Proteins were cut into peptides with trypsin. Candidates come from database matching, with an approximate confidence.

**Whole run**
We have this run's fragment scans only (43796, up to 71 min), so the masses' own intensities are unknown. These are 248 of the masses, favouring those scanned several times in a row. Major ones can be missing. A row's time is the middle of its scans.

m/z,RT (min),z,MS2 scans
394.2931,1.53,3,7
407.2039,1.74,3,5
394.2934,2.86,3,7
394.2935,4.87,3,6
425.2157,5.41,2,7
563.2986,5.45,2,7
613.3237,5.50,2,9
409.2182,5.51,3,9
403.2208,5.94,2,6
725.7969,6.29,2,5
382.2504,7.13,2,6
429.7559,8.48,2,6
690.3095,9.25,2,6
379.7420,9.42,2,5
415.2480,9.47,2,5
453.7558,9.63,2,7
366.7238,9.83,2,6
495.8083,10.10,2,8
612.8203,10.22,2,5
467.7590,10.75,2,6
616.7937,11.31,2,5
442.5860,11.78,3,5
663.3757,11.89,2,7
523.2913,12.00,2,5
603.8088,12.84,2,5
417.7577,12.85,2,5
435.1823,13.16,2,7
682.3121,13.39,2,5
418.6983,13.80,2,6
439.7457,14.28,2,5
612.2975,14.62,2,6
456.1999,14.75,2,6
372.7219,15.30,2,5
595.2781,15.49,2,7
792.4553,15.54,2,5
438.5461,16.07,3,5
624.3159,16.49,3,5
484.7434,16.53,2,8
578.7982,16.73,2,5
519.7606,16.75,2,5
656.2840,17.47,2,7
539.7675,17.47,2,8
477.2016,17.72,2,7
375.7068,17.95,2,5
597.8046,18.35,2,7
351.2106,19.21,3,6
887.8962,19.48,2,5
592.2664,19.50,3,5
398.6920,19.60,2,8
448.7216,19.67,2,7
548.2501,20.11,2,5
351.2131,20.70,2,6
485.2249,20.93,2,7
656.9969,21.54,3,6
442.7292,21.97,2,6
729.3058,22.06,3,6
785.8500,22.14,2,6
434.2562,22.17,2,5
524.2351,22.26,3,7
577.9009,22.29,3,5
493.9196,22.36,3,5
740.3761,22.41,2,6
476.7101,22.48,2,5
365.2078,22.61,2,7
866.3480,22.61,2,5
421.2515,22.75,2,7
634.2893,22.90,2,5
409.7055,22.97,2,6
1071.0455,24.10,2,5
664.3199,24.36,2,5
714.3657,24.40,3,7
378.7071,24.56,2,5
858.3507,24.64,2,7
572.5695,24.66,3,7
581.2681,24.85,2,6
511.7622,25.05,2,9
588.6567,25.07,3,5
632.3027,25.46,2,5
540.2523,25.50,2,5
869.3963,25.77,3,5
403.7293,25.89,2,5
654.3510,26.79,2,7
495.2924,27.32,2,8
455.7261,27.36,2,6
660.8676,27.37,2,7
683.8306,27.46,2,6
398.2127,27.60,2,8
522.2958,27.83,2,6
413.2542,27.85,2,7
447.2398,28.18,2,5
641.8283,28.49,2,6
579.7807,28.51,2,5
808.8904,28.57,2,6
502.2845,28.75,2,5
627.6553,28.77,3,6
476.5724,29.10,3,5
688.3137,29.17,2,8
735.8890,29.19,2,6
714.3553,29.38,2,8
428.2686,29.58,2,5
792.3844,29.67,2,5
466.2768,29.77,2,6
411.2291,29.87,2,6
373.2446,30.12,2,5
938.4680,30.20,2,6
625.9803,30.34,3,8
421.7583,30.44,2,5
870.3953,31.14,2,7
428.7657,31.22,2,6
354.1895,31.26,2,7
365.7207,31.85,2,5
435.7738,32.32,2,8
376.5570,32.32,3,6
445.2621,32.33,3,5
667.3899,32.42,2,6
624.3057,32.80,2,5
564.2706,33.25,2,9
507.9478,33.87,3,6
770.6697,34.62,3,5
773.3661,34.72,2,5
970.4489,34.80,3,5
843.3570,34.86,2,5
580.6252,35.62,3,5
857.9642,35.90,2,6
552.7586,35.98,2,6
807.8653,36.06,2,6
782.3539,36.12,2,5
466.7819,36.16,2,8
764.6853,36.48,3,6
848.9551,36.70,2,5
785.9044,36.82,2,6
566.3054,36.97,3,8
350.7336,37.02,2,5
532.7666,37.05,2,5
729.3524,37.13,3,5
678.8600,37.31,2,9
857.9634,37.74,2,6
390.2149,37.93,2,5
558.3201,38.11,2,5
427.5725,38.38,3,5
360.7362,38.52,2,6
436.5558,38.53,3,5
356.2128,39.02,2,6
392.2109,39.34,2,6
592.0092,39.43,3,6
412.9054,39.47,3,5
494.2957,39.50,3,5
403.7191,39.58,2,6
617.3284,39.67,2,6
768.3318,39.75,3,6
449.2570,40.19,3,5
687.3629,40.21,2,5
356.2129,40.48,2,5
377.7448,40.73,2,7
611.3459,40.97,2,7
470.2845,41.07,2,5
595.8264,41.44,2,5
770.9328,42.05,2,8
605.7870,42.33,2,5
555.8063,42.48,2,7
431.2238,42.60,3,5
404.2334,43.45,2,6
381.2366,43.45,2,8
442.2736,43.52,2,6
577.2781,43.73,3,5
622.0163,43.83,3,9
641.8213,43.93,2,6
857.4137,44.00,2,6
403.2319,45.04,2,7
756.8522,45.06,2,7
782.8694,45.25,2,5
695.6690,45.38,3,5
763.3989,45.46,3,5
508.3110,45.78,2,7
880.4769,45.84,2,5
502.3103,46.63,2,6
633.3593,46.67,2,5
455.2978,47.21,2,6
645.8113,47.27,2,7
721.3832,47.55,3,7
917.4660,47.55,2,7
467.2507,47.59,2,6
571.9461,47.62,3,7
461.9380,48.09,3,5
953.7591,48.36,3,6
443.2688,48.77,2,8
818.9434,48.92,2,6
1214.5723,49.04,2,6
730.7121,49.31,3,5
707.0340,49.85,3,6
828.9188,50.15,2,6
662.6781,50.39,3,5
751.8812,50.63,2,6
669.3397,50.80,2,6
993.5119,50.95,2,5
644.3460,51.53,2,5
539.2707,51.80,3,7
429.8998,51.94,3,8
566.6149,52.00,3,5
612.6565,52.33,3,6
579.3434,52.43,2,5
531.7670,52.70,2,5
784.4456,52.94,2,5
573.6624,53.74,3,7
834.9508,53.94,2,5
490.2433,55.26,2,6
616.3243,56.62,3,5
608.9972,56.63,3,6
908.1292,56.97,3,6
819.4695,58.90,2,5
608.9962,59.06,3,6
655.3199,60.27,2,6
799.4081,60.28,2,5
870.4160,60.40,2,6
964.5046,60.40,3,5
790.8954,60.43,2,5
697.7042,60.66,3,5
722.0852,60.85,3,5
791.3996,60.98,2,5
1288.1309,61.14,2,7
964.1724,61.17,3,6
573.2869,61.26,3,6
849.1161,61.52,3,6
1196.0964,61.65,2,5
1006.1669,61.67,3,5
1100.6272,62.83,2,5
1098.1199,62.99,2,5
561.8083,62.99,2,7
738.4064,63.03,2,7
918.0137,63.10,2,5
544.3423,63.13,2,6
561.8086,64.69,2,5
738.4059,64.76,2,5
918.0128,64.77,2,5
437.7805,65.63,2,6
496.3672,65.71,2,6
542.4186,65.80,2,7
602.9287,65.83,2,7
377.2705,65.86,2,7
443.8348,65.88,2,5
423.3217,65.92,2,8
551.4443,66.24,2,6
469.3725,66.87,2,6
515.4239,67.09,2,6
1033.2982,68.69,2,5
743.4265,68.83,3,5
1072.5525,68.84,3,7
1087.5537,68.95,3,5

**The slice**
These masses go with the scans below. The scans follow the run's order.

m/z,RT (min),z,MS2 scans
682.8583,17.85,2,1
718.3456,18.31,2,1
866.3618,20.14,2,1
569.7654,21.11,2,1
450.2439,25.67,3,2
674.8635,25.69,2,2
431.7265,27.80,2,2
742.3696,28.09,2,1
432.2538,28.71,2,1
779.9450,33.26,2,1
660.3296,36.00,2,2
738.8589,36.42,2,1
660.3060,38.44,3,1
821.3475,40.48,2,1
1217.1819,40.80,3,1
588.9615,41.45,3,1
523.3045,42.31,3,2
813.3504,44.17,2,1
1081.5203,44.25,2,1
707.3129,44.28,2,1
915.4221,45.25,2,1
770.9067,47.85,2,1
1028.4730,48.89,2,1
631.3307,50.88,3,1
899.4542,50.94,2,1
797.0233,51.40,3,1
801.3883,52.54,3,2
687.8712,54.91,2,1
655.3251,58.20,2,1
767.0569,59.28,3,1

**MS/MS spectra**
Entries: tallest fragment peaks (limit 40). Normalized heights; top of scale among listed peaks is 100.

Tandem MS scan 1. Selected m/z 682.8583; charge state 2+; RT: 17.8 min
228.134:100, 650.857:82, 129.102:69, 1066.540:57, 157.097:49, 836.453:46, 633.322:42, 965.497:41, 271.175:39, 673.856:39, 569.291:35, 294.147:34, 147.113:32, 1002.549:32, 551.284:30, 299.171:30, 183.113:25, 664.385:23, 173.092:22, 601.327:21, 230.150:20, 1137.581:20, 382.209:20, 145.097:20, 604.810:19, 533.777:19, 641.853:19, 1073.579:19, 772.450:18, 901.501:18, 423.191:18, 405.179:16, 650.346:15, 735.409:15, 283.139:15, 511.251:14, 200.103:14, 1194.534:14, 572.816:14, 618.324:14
ID: VGAATETALKEM(ox)K
Conf.: 99%
Fragment matches: b3 (228.134); p-CH4SO 2+ (650.857); a2 (129.102); y9 (1066.540); b2 (157.097); y7 (836.453); y12 2+ (633.322); y8 (965.497); a4 (271.175); p-H2O 2+ (673.856); y10 2+ (569.291); y2 (294.147); y1 (147.113); y9-CH4SO (1002.549); y4 (551.284); b4 (299.171); internal-AT (173.092); y12-CH4SO 2+ (601.327); y2-CH4SO (230.150); y10 (1137.581); b5-H2O (382.209); internal-AT-CO (145.097); y11 2+ (604.810); y9 2+ (533.777); y10-CH4SO (1073.579); y7-CH4SO (772.450); y8-CH4SO (901.501); y3 (423.191); y3-H2O (405.179); y6 (735.409); b6-H2O (511.251); internal-GAA (200.103); y11-CH4SO 2+ (572.816)

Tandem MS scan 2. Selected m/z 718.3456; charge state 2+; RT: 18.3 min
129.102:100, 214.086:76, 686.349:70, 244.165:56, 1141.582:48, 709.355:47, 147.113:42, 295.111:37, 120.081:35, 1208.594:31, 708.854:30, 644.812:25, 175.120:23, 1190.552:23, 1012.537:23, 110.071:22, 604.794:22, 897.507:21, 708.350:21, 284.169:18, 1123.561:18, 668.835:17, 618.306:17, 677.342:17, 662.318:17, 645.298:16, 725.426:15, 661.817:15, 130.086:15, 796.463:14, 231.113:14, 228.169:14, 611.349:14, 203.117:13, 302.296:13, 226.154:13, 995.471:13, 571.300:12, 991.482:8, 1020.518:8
ID: FM(ox)EDTAAEKLHK
Conf.: 99%
Fragment matches: y1-H2O (129.102); p-CH4SO 2+ (686.349); y10 (1141.582); p-H2O 2+ (709.355); y1 (147.113); b2 (295.111); F immonium (120.081); y11 2+ (644.812); y9 (1012.537); H immonium (110.071); y8 (897.507); y2 (284.169); y10-H2O (1123.561); b11 2+ (645.298); y6 (725.426); y1-NH3 (130.086); y7 (796.463); b2-CH4SO (231.113); y10 2+ (571.300)

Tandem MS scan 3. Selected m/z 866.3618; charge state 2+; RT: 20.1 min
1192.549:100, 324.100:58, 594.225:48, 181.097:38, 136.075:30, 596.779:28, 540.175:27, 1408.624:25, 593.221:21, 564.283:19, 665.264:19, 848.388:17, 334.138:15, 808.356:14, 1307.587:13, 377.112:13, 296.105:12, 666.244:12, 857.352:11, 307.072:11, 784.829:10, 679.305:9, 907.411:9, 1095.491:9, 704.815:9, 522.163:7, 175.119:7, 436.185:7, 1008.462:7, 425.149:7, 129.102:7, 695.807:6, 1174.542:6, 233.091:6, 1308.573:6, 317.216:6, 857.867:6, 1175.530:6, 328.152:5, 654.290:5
ID: YC(cam)TDPSTVEDKC(cam)EK
Conf.: 99%
Fragment matches: y10 (1192.549); b2 (324.100); Y immonium (136.075); y10 2+ (596.779); b4 (540.175); y12 (1408.624); y4 (564.283); y6 (808.356); y11 (1307.587); internal-C(cam)TD (377.112); a2 (296.105); p-H2O 2+ (857.352); y13 2+ (784.829); y5 (679.305); y7 (907.411); y9 (1095.491); y12 2+ (704.815); b4-H2O (522.163); y3 (436.185); y8 (1008.462); b3 (425.149); y1-H2O (129.102); y12-H2O 2+ (695.807); y10-H2O (1174.542); y10-NH3 (1175.530); y11 2+ (654.290)

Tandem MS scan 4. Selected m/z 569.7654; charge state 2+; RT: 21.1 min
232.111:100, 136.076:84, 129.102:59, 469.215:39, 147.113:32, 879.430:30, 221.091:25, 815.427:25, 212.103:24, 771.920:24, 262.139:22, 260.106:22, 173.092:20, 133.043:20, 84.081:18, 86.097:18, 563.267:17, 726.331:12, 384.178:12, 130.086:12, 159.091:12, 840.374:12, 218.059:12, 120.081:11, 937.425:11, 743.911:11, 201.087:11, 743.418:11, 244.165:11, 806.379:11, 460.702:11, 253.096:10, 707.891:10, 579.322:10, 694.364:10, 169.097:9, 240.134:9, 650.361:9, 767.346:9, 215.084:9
ID: C(cam)VNDAATM(ox)IK
Conf.: 90%
Fragment matches: a2 (232.111); y1-H2O (129.102); y1 (147.113); y8 (879.430); y8-CH4SO (815.427); b2 (260.106); a1 (133.043); K-NH3 immonium (84.081); L/I immonium (86.097); y1-NH3 (130.086); y5 (579.322); y6 (650.361)

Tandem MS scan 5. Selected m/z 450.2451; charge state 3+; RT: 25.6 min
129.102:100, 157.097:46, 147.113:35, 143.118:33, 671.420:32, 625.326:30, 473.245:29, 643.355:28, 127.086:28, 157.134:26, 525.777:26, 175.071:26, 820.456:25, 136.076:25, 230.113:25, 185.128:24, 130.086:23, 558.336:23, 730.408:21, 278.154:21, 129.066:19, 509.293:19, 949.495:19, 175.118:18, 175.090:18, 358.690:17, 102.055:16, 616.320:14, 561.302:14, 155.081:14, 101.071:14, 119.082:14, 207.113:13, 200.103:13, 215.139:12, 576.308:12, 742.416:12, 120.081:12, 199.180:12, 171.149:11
Compared with scan 1, this peptide measures about 15.99 Da lighter. Recurring here: scan 1's b2 and y1. Moved by the same mass, divided by the ion's charge: scan 1's y2 to 278.154, y7 to 820.456, y8 to 949.495, y9 2+ to 525.777, y10 2+ to 561.302.
ID: VGAATETALKEMK
Conf.: 99%
Fragment matches: a2 (129.102); b2 (157.097); y1 (147.113); y12 2+ (625.326); y9 2+ (525.777); y7 (820.456); y1-NH3 (130.086); y2 (278.154); y8 (949.495); E immonium (102.055); y12-H2O 2+ (616.320); y10 2+ (561.302); internal-GAA (200.103)

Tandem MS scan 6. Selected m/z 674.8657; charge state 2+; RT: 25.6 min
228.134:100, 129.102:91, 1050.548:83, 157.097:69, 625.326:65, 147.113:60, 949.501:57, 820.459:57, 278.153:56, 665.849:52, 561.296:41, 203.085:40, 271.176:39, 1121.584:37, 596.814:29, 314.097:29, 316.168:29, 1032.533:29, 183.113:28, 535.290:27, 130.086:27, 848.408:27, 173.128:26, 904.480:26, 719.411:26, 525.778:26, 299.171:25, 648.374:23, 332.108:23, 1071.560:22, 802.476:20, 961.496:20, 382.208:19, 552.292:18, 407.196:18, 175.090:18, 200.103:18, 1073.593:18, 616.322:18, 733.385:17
Same neutral mass as scan 5, at another charge and at about the same time. Recurring here: scan 5's b2, y1, y2, y7, y8, y9 2+, y10 2+ and y12 2+.
ID: VGAATETALKEMK
Conf.: 90%
Fragment matches: b3 (228.134); a2 (129.102); y9 (1050.548); b2 (157.097); y12 2+ (625.326); y1 (147.113); y8 (949.501); y7 (820.459); y2 (278.153); p-H2O 2+ (665.849); y10 2+ (561.296); a4 (271.176); y10 (1121.584); y11 2+ (596.814); y9-H2O (1032.533); y4 (535.290); y1-NH3 (130.086); y6 (719.411); y9 2+ (525.778); b4 (299.171); y5 (648.374); b11 (1071.560); b5-H2O (382.208); y10-H2O 2+ (552.292); y3 (407.196); internal-GAA (200.103); y12-H2O 2+ (616.322)

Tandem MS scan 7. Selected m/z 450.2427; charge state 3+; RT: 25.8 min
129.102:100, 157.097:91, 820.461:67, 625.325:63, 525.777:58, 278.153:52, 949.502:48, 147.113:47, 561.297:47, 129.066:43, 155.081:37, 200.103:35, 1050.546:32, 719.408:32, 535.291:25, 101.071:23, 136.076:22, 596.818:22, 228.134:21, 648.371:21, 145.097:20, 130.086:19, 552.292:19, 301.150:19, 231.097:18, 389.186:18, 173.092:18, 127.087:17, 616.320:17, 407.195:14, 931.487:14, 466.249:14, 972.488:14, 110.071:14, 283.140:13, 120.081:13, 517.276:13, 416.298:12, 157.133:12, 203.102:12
The same precursor as scan 5 and at about the same time. Recurring here: that scan's b2, y1, y2, y7, y8, y9 2+, y10 2+ and y12 2+.
ID: VGAATETALKEMK
Conf.: 99%
Fragment matches: a2 (129.102); b2 (157.097); y7 (820.461); y12 2+ (625.325); y9 2+ (525.777); y2 (278.153); y8 (949.502); y1 (147.113); y10 2+ (561.297); internal-GA (129.066); internal-AT-H2O (155.081); internal-GAA (200.103); y9 (1050.546); y6 (719.408); y4 (535.291); internal-GA-CO (101.071); y11 2+ (596.818); b3 (228.134); y5 (648.371); internal-AT-CO (145.097); y1-NH3 (130.086); y10-H2O 2+ (552.292); internal-GAAT (301.150); internal-TE (231.097); y3-H2O (389.186); internal-AT (173.092); y12-H2O 2+ (616.320); y3 (407.195); y8-H2O (931.487); y8-H2O 2+ (466.249); y4-H2O (517.276); internal-TE-CO (203.102)

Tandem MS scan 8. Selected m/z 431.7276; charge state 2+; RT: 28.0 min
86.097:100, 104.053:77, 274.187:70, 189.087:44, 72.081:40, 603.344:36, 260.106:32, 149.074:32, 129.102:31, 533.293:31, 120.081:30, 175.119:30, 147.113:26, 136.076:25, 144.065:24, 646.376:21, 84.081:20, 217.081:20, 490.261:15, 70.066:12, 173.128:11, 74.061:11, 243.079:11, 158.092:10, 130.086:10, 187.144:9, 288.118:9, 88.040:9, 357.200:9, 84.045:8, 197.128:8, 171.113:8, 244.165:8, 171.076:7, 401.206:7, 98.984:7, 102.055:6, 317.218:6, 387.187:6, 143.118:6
ID: MQITDVR
Conf.: 70%
Fragment matches: L/I immonium (86.097); M immonium (104.053); y2 (274.187); internal-TD-CO (189.087); V immonium (72.081); y5 (603.344); b2 (260.106); y1 (175.119); internal-TD (217.081); y4 (490.261); T immonium (74.061); b2-NH3 (243.079); y1-NH3 (158.092); D immonium (88.040); y6-H2O 2+ (357.200); Q-NH3 immonium (84.045)

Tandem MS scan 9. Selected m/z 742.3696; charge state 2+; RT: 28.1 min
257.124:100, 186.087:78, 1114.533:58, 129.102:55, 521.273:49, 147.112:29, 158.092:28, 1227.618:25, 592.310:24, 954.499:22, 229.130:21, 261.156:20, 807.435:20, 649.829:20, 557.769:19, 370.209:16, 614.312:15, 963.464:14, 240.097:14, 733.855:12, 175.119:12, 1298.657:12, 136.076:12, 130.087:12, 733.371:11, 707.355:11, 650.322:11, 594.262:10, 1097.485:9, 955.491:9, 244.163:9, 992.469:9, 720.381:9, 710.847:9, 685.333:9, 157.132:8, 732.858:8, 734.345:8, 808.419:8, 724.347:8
ID: NAAIC(cam)FSKAPYNK
Conf.: 99%
Fragment matches: b3 (257.124); b2 (186.087); y9 (1114.533); y1-H2O (129.102); y4 (521.273); y1 (147.112); a2 (158.092); y10 (1227.618); y5 (592.310); y8 (954.499); a3 (229.130); y2 (261.156); y7 (807.435); y11 2+ (649.829); y9 2+ (557.769); b4 (370.209); y10 2+ (614.312); b9 (963.464); b3-NH3 (240.097); p-NH3 2+ (733.855); y11 (1298.657); Y immonium (136.076); y1-NH3 (130.087); p-H2O 2+ (733.371)

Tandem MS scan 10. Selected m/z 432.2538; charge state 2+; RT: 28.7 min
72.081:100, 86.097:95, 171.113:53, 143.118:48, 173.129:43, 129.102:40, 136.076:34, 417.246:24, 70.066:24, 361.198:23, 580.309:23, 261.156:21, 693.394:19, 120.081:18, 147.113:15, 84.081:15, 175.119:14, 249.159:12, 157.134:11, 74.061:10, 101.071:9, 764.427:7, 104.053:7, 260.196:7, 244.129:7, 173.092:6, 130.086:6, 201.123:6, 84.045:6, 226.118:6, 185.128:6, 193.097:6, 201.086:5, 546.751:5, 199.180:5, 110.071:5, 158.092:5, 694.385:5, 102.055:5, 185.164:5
ID: VALYGVNK
Conf.: 99%
Fragment matches: V immonium (72.081); L/I immonium (86.097); b2 (171.113); a2 (143.118); y1-H2O (129.102); Y immonium (136.076); y4 (417.246); y5 (580.309); y2 (261.156); y6 (693.394); y1 (147.113); K-NH3 immonium (84.081); internal-AL-CO (157.134); y7 (764.427); y2-NH3 (244.129); y1-NH3 (130.086); internal-AL (185.128)

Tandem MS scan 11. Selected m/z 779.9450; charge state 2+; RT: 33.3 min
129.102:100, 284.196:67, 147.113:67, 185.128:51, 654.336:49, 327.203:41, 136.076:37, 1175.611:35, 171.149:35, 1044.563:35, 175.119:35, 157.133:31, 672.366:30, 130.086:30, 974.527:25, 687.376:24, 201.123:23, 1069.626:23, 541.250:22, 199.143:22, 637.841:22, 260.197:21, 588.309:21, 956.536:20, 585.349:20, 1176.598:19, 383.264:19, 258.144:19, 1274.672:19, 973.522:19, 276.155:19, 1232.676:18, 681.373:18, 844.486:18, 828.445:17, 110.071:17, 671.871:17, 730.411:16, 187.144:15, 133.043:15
ID: VVQYLKDQPLVEK
Conf.: 99%
Fragment matches: y1-H2O (129.102); y1 (147.113); b3 (327.203); Y immonium (136.076); a2 (171.149); y11-NH3 2+ (672.366); y1-NH3 (130.086); b8 (974.527); y9 (1069.626); b2 (199.143); y8 (956.536); y2-H2O (258.144); y2 (276.155); y10 (1232.676); y7 (828.445); y11-H2O 2+ (671.871); y12 2+ (730.411)

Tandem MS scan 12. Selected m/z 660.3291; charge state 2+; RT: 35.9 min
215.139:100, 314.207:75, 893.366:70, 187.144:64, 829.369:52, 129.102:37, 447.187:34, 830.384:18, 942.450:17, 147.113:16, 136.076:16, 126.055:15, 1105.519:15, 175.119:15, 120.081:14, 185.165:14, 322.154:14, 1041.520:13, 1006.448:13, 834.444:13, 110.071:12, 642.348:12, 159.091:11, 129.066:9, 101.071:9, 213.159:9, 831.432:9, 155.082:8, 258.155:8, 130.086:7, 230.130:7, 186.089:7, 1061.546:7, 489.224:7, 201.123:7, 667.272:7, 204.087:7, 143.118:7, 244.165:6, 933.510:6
ID: TIVLPETEDM(ox)R
Conf.: 99%
Fragment matches: b2 (215.139); b3 (314.207); y7 (893.366); a2 (187.144); y7-CH4SO (829.369); y7 2+ (447.187); y8-CH4SO (942.450); y9 (1105.519); y1 (175.119); internal-IV-CO (185.165); y2 (322.154); y9-CH4SO (1041.520); y8 (1006.448); internal-IV (213.159); y2-CH4SO (258.155); y5 (667.272)

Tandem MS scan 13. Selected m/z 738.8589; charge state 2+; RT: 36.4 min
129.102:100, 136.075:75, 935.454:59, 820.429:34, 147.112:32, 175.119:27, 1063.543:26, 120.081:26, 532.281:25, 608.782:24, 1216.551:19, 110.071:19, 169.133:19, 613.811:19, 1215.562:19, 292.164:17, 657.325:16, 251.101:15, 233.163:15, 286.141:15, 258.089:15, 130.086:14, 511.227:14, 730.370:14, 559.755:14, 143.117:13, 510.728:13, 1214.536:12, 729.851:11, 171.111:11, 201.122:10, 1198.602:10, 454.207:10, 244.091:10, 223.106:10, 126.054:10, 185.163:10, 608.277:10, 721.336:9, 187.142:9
ID: YSYKDGFELAQR
Conf.: 99%
Fragment matches: Y immonium (136.075); y8 (935.454); y7 (820.429); y1 (175.119); y9 (1063.543); F immonium (120.081); y9 2+ (532.281); y10 2+ (613.811); internal-YK (292.164); y11 2+ (657.325); b2 (251.101); p-H2O 2+ (729.851); a2 (223.106)

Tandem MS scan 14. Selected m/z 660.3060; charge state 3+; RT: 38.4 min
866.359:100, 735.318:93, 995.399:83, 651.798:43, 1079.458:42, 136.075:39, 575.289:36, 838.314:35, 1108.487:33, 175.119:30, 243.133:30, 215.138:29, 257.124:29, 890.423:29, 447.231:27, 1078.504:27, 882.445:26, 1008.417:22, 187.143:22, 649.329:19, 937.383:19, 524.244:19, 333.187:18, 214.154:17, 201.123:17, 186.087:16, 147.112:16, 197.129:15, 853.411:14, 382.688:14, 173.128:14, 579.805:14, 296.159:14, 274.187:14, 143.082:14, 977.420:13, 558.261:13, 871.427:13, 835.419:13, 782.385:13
ID: AANAGGVATSALEMC(cam)QNSAR
Conf.: 99%
Fragment matches: y7 (866.359); y6 (735.318); y8 (995.399); y5 (575.289); y9 (1108.487); y1 (175.119); internal-LE (243.133); internal-LE-CO (215.138); b3 (257.124); y4 (447.231); b7-NH3 (524.244); y3 (333.187); internal-AN (186.087); b11-H2O (853.411); b2 (143.082); y5-NH3 (558.261); b11 (871.427); b10-H2O (782.385)

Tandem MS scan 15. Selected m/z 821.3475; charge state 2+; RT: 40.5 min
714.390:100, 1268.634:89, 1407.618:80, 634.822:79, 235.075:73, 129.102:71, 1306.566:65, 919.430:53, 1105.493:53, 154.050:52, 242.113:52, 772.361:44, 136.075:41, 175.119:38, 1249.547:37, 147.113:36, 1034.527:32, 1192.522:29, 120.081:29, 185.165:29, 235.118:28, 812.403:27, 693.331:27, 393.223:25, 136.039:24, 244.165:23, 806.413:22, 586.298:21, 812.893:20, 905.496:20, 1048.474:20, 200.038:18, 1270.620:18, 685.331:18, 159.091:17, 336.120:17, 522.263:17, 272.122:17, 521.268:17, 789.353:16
ID: SM(ox)TGGSGEFSYEFAR
Conf.: 99%
Fragment matches: y13 (1407.618); b2 (235.075); y12 (1306.566); y7 (919.430); y9 (1105.493); y6 (772.361); Y immonium (136.075); y1 (175.119); y11 (1249.547); y10 (1192.522); F immonium (120.081); y3 (393.223); y8 (1048.474); y5 (685.331); b3 (336.120); y4 (522.263); b3-CH4SO (272.122)

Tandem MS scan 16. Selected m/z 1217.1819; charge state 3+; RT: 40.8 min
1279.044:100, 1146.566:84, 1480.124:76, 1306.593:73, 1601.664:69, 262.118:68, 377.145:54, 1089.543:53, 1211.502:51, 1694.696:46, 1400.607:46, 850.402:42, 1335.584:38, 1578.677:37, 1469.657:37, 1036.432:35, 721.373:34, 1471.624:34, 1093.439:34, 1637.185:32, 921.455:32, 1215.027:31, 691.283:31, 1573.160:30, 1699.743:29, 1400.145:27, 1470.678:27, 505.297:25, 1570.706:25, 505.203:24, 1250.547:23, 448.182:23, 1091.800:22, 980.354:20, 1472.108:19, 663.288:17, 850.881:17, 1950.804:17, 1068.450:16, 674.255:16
ID: NFDAGWC(cam)EIGASRNPC(cam)DETYC(cam)GPAAESEKETK
Conf.: 99%
Fragment matches: y23 2+ (1279.044); y11 (1146.566); y26 2+ (1480.124); y12 (1306.593); y28 2+ (1601.664); b2 (262.118); b3 (377.145); y10 (1089.543); p-NH3 3+ (1211.502); y30 2+ (1694.696); y24 2+ (1335.584); b14 (1578.677); y13 (1469.657); y18 2+ (1036.432); y6 (721.373); y26-NH3 2+ (1471.624); b9 (1093.439); b29 2+ (1637.185); y8 (921.455); y21 2+ (1215.027); b6 (691.283); y27 2+ (1573.160); y15 (1699.743); y4 (505.297); y14 (1570.706); b5 (505.203); y22 2+ (1250.547); b4 (448.182); y29 3+ (1091.800); b8 (980.354); a6 (663.288); b17 (1950.804); b6-NH3 (674.255)

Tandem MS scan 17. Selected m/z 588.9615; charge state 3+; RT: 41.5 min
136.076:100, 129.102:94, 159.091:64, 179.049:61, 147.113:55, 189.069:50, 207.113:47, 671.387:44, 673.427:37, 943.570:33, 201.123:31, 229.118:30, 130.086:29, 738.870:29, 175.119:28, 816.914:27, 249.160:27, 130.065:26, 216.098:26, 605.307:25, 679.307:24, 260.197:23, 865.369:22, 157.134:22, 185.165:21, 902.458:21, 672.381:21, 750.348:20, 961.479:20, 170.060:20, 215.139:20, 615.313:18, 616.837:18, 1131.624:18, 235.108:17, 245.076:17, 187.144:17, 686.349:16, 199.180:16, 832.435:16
ID: MGVDETGMGNVGDKILK via the M+1 peak
Conf.: 99%
Fragment matches: y1-H2O (129.102); y1 (147.113); b2 (189.069); y6 (673.427); y1-NH3 (130.086); y14 2+ (738.870); y16 2+ (816.914); y2 (260.197); y12 2+ (616.837); y11 (1131.624); y3 2+ (187.144)

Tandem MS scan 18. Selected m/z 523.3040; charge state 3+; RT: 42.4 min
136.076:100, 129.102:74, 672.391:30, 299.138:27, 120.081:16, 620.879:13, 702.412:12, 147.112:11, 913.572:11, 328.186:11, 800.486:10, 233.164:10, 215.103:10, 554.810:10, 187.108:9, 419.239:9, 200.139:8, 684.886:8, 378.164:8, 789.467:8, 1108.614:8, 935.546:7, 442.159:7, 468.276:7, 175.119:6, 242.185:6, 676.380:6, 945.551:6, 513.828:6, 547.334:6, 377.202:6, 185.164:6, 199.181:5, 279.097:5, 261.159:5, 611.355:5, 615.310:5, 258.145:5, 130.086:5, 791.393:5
ID: AKFIYGVLEKPFR
Conf.: 99%
Fragment matches: Y immonium (136.076); F immonium (120.081); y9 2+ (554.810); y3 (419.239); b2 (200.139); y11 2+ (684.886); y6 (789.467); y9 (1108.614); y1 (175.119); y5 (676.380); y8 (945.551); y4 (547.334); y10 2+ (611.355)

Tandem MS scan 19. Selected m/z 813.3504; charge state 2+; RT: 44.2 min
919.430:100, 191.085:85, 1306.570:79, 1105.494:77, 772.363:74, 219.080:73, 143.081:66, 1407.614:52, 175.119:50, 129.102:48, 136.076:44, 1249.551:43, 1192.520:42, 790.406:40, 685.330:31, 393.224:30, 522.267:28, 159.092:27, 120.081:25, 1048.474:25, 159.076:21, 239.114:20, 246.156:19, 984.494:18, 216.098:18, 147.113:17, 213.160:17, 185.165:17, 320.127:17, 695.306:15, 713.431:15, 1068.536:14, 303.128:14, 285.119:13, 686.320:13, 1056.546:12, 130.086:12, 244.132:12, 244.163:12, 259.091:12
Against scan 15, the neutral mass is about 15.99 Da lighter. The peaks in common include that scan's y6, y7, y8, y9, y10, y11, y12 and y13. Shifted by that mass: scan 15's b2 to 219.080, b3 to 320.127.
ID: SMTGGSGEFSYEFAR
Conf.: 99%
Fragment matches: y7 (919.430); a2 (191.085); y12 (1306.570); y9 (1105.494); y6 (772.363); b2 (219.080); y13 (1407.614); y1 (175.119); Y immonium (136.076); y11 (1249.551); y10 (1192.520); y5 (685.330); y3 (393.224); y4 (522.267); F immonium (120.081); y8 (1048.474); internal-TG (159.076); y2 (246.156); internal-TGG (216.098); b3 (320.127); y13-H2O 2+ (695.306); internal-TGGS (303.128)

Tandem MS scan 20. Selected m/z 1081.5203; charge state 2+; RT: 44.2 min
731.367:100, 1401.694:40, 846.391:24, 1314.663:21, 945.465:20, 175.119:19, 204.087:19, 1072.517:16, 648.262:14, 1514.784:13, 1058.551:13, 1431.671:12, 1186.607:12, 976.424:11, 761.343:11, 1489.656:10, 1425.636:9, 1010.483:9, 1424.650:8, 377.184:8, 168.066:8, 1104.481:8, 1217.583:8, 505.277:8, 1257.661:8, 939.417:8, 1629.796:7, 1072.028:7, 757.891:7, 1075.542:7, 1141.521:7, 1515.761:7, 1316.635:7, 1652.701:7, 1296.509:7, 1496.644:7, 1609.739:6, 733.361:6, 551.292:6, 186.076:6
ID: AAEGGFDISGAQIVDPEKSDR
Conf.: 99%
Fragment matches: y6 (731.367); y13 (1401.694); y7 (846.391); y12 (1314.663); y8 (945.465); y1 (175.119); p-H2O 2+ (1072.517); b7 (648.262); y14 (1514.784); y9 (1058.551); b15 (1431.671); y10 (1186.607); b11 (976.424); b8 (761.343); y19 2+ (1010.483); y3 (377.184); b12 (1104.481); b13 (1217.583); y4 (505.277); y11 (1257.661); y15 (1629.796); y14 2+ (757.891); b14 (1316.635)

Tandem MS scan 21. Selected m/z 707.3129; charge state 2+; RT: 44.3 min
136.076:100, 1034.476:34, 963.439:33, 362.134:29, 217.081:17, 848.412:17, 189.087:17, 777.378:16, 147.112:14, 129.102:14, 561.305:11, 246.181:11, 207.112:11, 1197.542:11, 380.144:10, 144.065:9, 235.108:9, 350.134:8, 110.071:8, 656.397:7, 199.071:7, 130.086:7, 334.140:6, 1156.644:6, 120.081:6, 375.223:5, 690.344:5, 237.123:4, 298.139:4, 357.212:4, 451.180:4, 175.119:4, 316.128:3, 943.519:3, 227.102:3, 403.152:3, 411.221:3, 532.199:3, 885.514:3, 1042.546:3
ID: DTYADASEWEVK
Conf.: 99%
Fragment matches: Y immonium (136.076); y9 (1034.476); y8 (963.439); b3-H2O (362.134); b2 (217.081); y7 (848.412); a2 (189.087); y6 (777.378); y1 (147.112); y1-H2O (129.102); y4 (561.305); y2 (246.181); internal-YA-CO (207.112); y10 (1197.542); b3 (380.144); internal-YA (235.108); internal-YAD (350.134); b2-H2O (199.071); y1-NH3 (130.086); y3 (375.223); y5 (690.344); y3-H2O (357.212); b4 (451.180); internal-EW (316.128); internal-SEWE (532.199)

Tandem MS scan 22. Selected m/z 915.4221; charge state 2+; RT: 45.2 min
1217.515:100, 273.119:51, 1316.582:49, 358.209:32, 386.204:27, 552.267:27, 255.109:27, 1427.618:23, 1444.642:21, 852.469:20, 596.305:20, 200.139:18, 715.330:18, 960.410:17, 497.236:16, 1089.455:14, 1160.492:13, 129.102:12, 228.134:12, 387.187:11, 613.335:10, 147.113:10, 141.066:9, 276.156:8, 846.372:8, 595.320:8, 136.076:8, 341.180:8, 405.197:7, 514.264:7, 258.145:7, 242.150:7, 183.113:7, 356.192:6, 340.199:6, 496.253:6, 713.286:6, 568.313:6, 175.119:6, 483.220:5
ID: GTNIQVGAENMYFEEK
Conf.: 99%
Fragment matches: y10 (1217.515); b3 (273.119); y11 (1316.582); a4 (358.209); b4 (386.204); y4 (552.267); b3-H2O (255.109); y12-NH3 (1427.618); y12 (1444.642); b6-NH3 (596.305); internal-NI-CO (200.139); y5 (715.330); y7 (960.410); b5-NH3 (497.236); y8 (1089.455); y9 (1160.492); y1-H2O (129.102); internal-NI (228.134); y3-H2O (387.187); b6 (613.335); y1 (147.113); b2-H2O (141.066); y2 (276.156); y6 (846.372); b6-H2O (595.320); Y immonium (136.076); y3 (405.197); b5 (514.264); y2-H2O (258.145); internal-IQ (242.150); internal-NIQ (356.192); b5-H2O (496.253)

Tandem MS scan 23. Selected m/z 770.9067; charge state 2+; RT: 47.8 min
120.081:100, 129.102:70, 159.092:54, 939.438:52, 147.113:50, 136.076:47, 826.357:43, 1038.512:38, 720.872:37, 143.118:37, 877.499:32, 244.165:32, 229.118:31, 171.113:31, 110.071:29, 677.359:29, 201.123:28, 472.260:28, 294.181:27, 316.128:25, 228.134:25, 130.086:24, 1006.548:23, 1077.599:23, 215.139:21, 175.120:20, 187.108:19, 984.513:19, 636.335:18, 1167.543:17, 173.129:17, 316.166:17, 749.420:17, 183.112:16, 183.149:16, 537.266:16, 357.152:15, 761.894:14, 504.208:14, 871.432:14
ID: VSFEAEKLVENFK via the M+1 peak
Conf.: 99%
Fragment matches: F immonium (120.081); y1-H2O (129.102); y1 (147.113); y12 2+ (720.872); y11 2+ (677.359); y2 (294.181); y1-NH3 (130.086); y8 (1006.548); y9 (1077.599); b2 (187.108); y5 (636.335); b3-H2O (316.166); y6 (749.420); y4 (537.266); p-NH3 2+ (761.894)

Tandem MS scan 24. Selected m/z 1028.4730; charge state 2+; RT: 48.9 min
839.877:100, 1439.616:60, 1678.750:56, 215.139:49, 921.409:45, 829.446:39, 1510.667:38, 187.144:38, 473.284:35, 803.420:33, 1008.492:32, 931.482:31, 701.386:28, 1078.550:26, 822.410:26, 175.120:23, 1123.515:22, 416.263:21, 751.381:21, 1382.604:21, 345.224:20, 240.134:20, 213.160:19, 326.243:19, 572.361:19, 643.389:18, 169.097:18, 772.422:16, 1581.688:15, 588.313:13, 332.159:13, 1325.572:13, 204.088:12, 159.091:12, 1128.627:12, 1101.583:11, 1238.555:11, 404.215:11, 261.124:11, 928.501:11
ID: TIYPAAGGSDDWAYDQGIR
Conf.: 99%
Fragment matches: y16 2+ (839.877); y13 (1439.616); y16 (1678.750); b2 (215.139); y17 2+ (921.409); y14 (1510.667); a2 (187.144); y4 (473.284); y8 (1008.492); y7 (822.410); y1 (175.120); y9 (1123.515); y6 (751.381); y12 (1382.604); y3 (345.224); internal-PAA (240.134); internal-PA (169.097); y15 (1581.688); y5 (588.313); internal-YPA (332.159); y11 (1325.572); W immonium (159.091); y10 (1238.555); internal-YP (261.124)

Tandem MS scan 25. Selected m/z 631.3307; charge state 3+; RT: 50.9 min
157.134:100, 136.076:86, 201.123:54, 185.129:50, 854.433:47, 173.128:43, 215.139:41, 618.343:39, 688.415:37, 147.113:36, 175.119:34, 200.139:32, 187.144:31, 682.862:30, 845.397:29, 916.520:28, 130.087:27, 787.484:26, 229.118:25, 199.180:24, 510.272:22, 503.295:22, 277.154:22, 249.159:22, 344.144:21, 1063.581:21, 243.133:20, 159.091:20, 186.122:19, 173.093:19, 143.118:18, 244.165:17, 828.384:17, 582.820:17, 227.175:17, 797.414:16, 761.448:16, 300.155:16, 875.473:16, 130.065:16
ID: ALDDLEATFEVGKGVATR
Conf.: 99%
Fragment matches: a2 (157.134); b2 (185.129); y16 2+ (854.433); y12 2+ (618.343); y7 (688.415); y1 (175.119); y13 2+ (682.862); y9 (916.520); y8 (787.484); y5 (503.295); internal-LDD (344.144); y10 (1063.581); y11 2+ (582.820); b3 (300.155)

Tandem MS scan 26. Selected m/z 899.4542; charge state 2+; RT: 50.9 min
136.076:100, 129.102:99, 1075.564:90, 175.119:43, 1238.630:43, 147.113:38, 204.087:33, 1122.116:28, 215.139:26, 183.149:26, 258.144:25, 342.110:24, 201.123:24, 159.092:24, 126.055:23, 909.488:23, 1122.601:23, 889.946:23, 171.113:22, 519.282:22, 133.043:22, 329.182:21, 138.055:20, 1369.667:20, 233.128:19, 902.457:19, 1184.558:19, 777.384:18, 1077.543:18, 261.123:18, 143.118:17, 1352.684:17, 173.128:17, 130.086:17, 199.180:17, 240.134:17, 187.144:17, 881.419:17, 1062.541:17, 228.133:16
ID: AVSGLMYPTSGTISIDGK via the M+1 peak
Conf.: 90%
Fragment matches: Y immonium (136.076); y1-H2O (129.102); y11 (1075.564); y12 (1238.630); y1 (147.113); internal-TI (215.139); b3 (258.144); internal-IS (201.123); p-H2O 2+ (889.946); b2 (171.113); y5 (519.282); y13 (1369.667); internal-YP-CO (233.128); internal-YP (261.123); a2 (143.118); internal-IS-CO (173.128); y1-NH3 (130.086); b3-H2O (240.134); internal-TI-CO (187.144)

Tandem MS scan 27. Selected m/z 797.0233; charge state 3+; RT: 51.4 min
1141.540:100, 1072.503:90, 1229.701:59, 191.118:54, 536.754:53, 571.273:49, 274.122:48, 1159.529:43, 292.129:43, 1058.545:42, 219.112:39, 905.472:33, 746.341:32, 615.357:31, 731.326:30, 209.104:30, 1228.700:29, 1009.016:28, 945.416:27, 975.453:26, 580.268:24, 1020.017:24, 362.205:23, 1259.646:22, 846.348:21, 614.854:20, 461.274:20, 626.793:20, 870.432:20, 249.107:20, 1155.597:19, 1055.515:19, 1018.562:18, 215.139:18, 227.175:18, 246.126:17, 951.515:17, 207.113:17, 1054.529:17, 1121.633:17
ID: AFEDAGFDLTYSPTQNNDQQK
Conf.: 90%
Fragment matches: y9 (1072.503); a2 (191.118); y9 2+ (536.754); y10 (1159.529); b2 (219.112); y6 (746.341); y8 (975.453); y10 2+ (580.268)

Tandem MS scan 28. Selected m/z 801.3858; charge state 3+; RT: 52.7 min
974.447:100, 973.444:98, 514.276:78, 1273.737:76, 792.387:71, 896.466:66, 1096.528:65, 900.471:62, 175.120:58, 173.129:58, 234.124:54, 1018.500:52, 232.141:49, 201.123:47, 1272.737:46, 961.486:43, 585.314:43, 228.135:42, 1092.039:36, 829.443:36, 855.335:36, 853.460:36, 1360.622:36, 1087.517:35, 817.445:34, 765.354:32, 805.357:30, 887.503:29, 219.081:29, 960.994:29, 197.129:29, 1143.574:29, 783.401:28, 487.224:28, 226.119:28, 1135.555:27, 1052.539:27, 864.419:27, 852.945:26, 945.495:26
ID: MSFDESALDENFKAVADEVKR via the M+1 peak
Conf.: 90%
Fragment matches: y16 2+ (896.466); y1 (175.120); y18 2+ (1018.500); y19 2+ (1092.039); y14 2+ (817.445); y8 (887.503); b2 (219.081); y17 2+ (960.994); y20 2+ (1135.555); y15 2+ (852.945)

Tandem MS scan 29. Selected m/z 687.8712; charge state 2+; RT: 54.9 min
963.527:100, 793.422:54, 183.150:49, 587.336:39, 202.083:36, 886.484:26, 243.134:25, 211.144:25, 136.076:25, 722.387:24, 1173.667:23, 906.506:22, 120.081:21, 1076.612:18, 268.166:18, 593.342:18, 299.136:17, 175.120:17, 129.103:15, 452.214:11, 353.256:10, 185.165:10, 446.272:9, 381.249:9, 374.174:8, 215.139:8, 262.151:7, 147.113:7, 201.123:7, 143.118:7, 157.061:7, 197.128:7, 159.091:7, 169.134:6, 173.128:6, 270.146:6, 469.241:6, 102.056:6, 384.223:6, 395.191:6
ID: SNPLGLAEFALSR
Conf.: 99%
Fragment matches: y9 (963.527); y7 (793.422); internal-PL-CO (183.150); y11 2+ (587.336); b2 (202.083); internal-PL (211.144); y6 (722.387); y11 (1173.667); y8 (906.506); F immonium (120.081); y10 (1076.612); internal-PLG (268.166); y5 (593.342); b3 (299.136); y1 (175.120); b5-NH3 (452.214); y4 (446.272); internal-PLGL (381.249); y2 (262.151); internal-LS (201.123); internal-LS-CO (173.128); b5 (469.241); E immonium (102.056); b4-NH3 (395.191)

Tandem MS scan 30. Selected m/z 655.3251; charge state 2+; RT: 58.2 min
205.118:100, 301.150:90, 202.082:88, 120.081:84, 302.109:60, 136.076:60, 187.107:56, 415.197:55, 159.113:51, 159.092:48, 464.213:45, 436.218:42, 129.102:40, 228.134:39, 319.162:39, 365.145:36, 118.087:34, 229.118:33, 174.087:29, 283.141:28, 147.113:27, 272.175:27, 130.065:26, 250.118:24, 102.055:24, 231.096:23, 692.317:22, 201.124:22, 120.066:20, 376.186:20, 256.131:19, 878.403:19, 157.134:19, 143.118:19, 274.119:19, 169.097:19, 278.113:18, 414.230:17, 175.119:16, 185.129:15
ID: VSNYIDWINSV
Conf.: 99%
Fragment matches: y2 (205.118); b3 (301.150); internal-SN (202.082); Y immonium (136.076); b2 (187.107); internal-IDW (415.197); a2 (159.113); W immonium (159.092); b4 (464.213); a4 (436.218); internal-IN (228.134); y3 (319.162); internal-SNY (365.145); y1 (118.087); internal-ID (229.118); internal-SN-CO (174.087); b3-H2O (283.141); internal-NY-CO (250.118); b6 (692.317); internal-ID-CO (201.124); b7 (878.403); b2-H2O (169.097); internal-NY (278.113); y4-H2O (414.230)

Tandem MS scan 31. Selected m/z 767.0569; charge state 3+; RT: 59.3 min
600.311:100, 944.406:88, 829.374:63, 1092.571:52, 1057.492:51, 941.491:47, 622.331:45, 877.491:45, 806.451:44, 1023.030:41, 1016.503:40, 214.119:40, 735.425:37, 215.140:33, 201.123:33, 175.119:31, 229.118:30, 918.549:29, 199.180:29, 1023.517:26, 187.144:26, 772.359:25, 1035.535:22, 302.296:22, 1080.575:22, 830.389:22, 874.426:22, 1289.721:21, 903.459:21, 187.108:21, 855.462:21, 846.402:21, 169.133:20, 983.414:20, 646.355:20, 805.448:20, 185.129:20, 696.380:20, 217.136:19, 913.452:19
ID: AAAIEGADFVALILDGGDPNGANK
Conf.: 90%
Fragment matches: y6 (600.311); y10 (944.406); y9 (829.374); y11 (1057.492); b11 (1016.503); b3 (214.119); y8 (772.359); b9 (846.402); y19-H2O 2+ (913.452)

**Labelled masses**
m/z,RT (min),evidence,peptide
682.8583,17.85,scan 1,VGAATETALKEM(ox)K
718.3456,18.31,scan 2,FM(ox)EDTAAEKLHK
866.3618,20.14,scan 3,YC(cam)TDPSTVEDKC(cam)EK
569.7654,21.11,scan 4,C(cam)VNDAATM(ox)IK
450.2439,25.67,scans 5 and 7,VGAATETALKEMK
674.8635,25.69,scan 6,VGAATETALKEMK
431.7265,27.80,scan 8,MQITDVR (uncertain)
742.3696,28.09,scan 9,NAAIC(cam)FSKAPYNK
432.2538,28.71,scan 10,VALYGVNK
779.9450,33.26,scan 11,VVQYLKDQPLVEK
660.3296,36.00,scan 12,TIVLPETEDM(ox)R
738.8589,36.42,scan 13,YSYKDGFELAQR
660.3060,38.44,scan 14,AANAGGVATSALEMC(cam)QNSAR
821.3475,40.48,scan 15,SM(ox)TGGSGEFSYEFAR
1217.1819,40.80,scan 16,NFDAGWC(cam)EIGASRNPC(cam)DETYC(cam)GPAAESEKETK
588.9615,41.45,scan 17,MGVDETGMGNVGDKILK via the M+1 peak
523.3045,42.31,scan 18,AKFIYGVLEKPFR
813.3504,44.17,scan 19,SMTGGSGEFSYEFAR
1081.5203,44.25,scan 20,AAEGGFDISGAQIVDPEKSDR
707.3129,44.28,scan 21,DTYADASEWEVK
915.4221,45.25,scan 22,GTNIQVGAENMYFEEK
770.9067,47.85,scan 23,VSFEAEKLVENFK via the M+1 peak
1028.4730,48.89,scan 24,TIYPAAGGSDDWAYDQGIR
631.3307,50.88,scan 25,ALDDLEATFEVGKGVATR
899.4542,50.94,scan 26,AVSGLMYPTSGTISIDGK via the M+1 peak
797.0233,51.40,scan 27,AFEDAGFDLTYSPTQNNDQQK
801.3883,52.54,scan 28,MSFDESALDENFKAVADEVKR via the M+1 peak
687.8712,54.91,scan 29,SNPLGLAEFALSR
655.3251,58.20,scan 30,VSNYIDWINSV
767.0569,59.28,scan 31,AAAIEGADFVALILDGGDPNGANK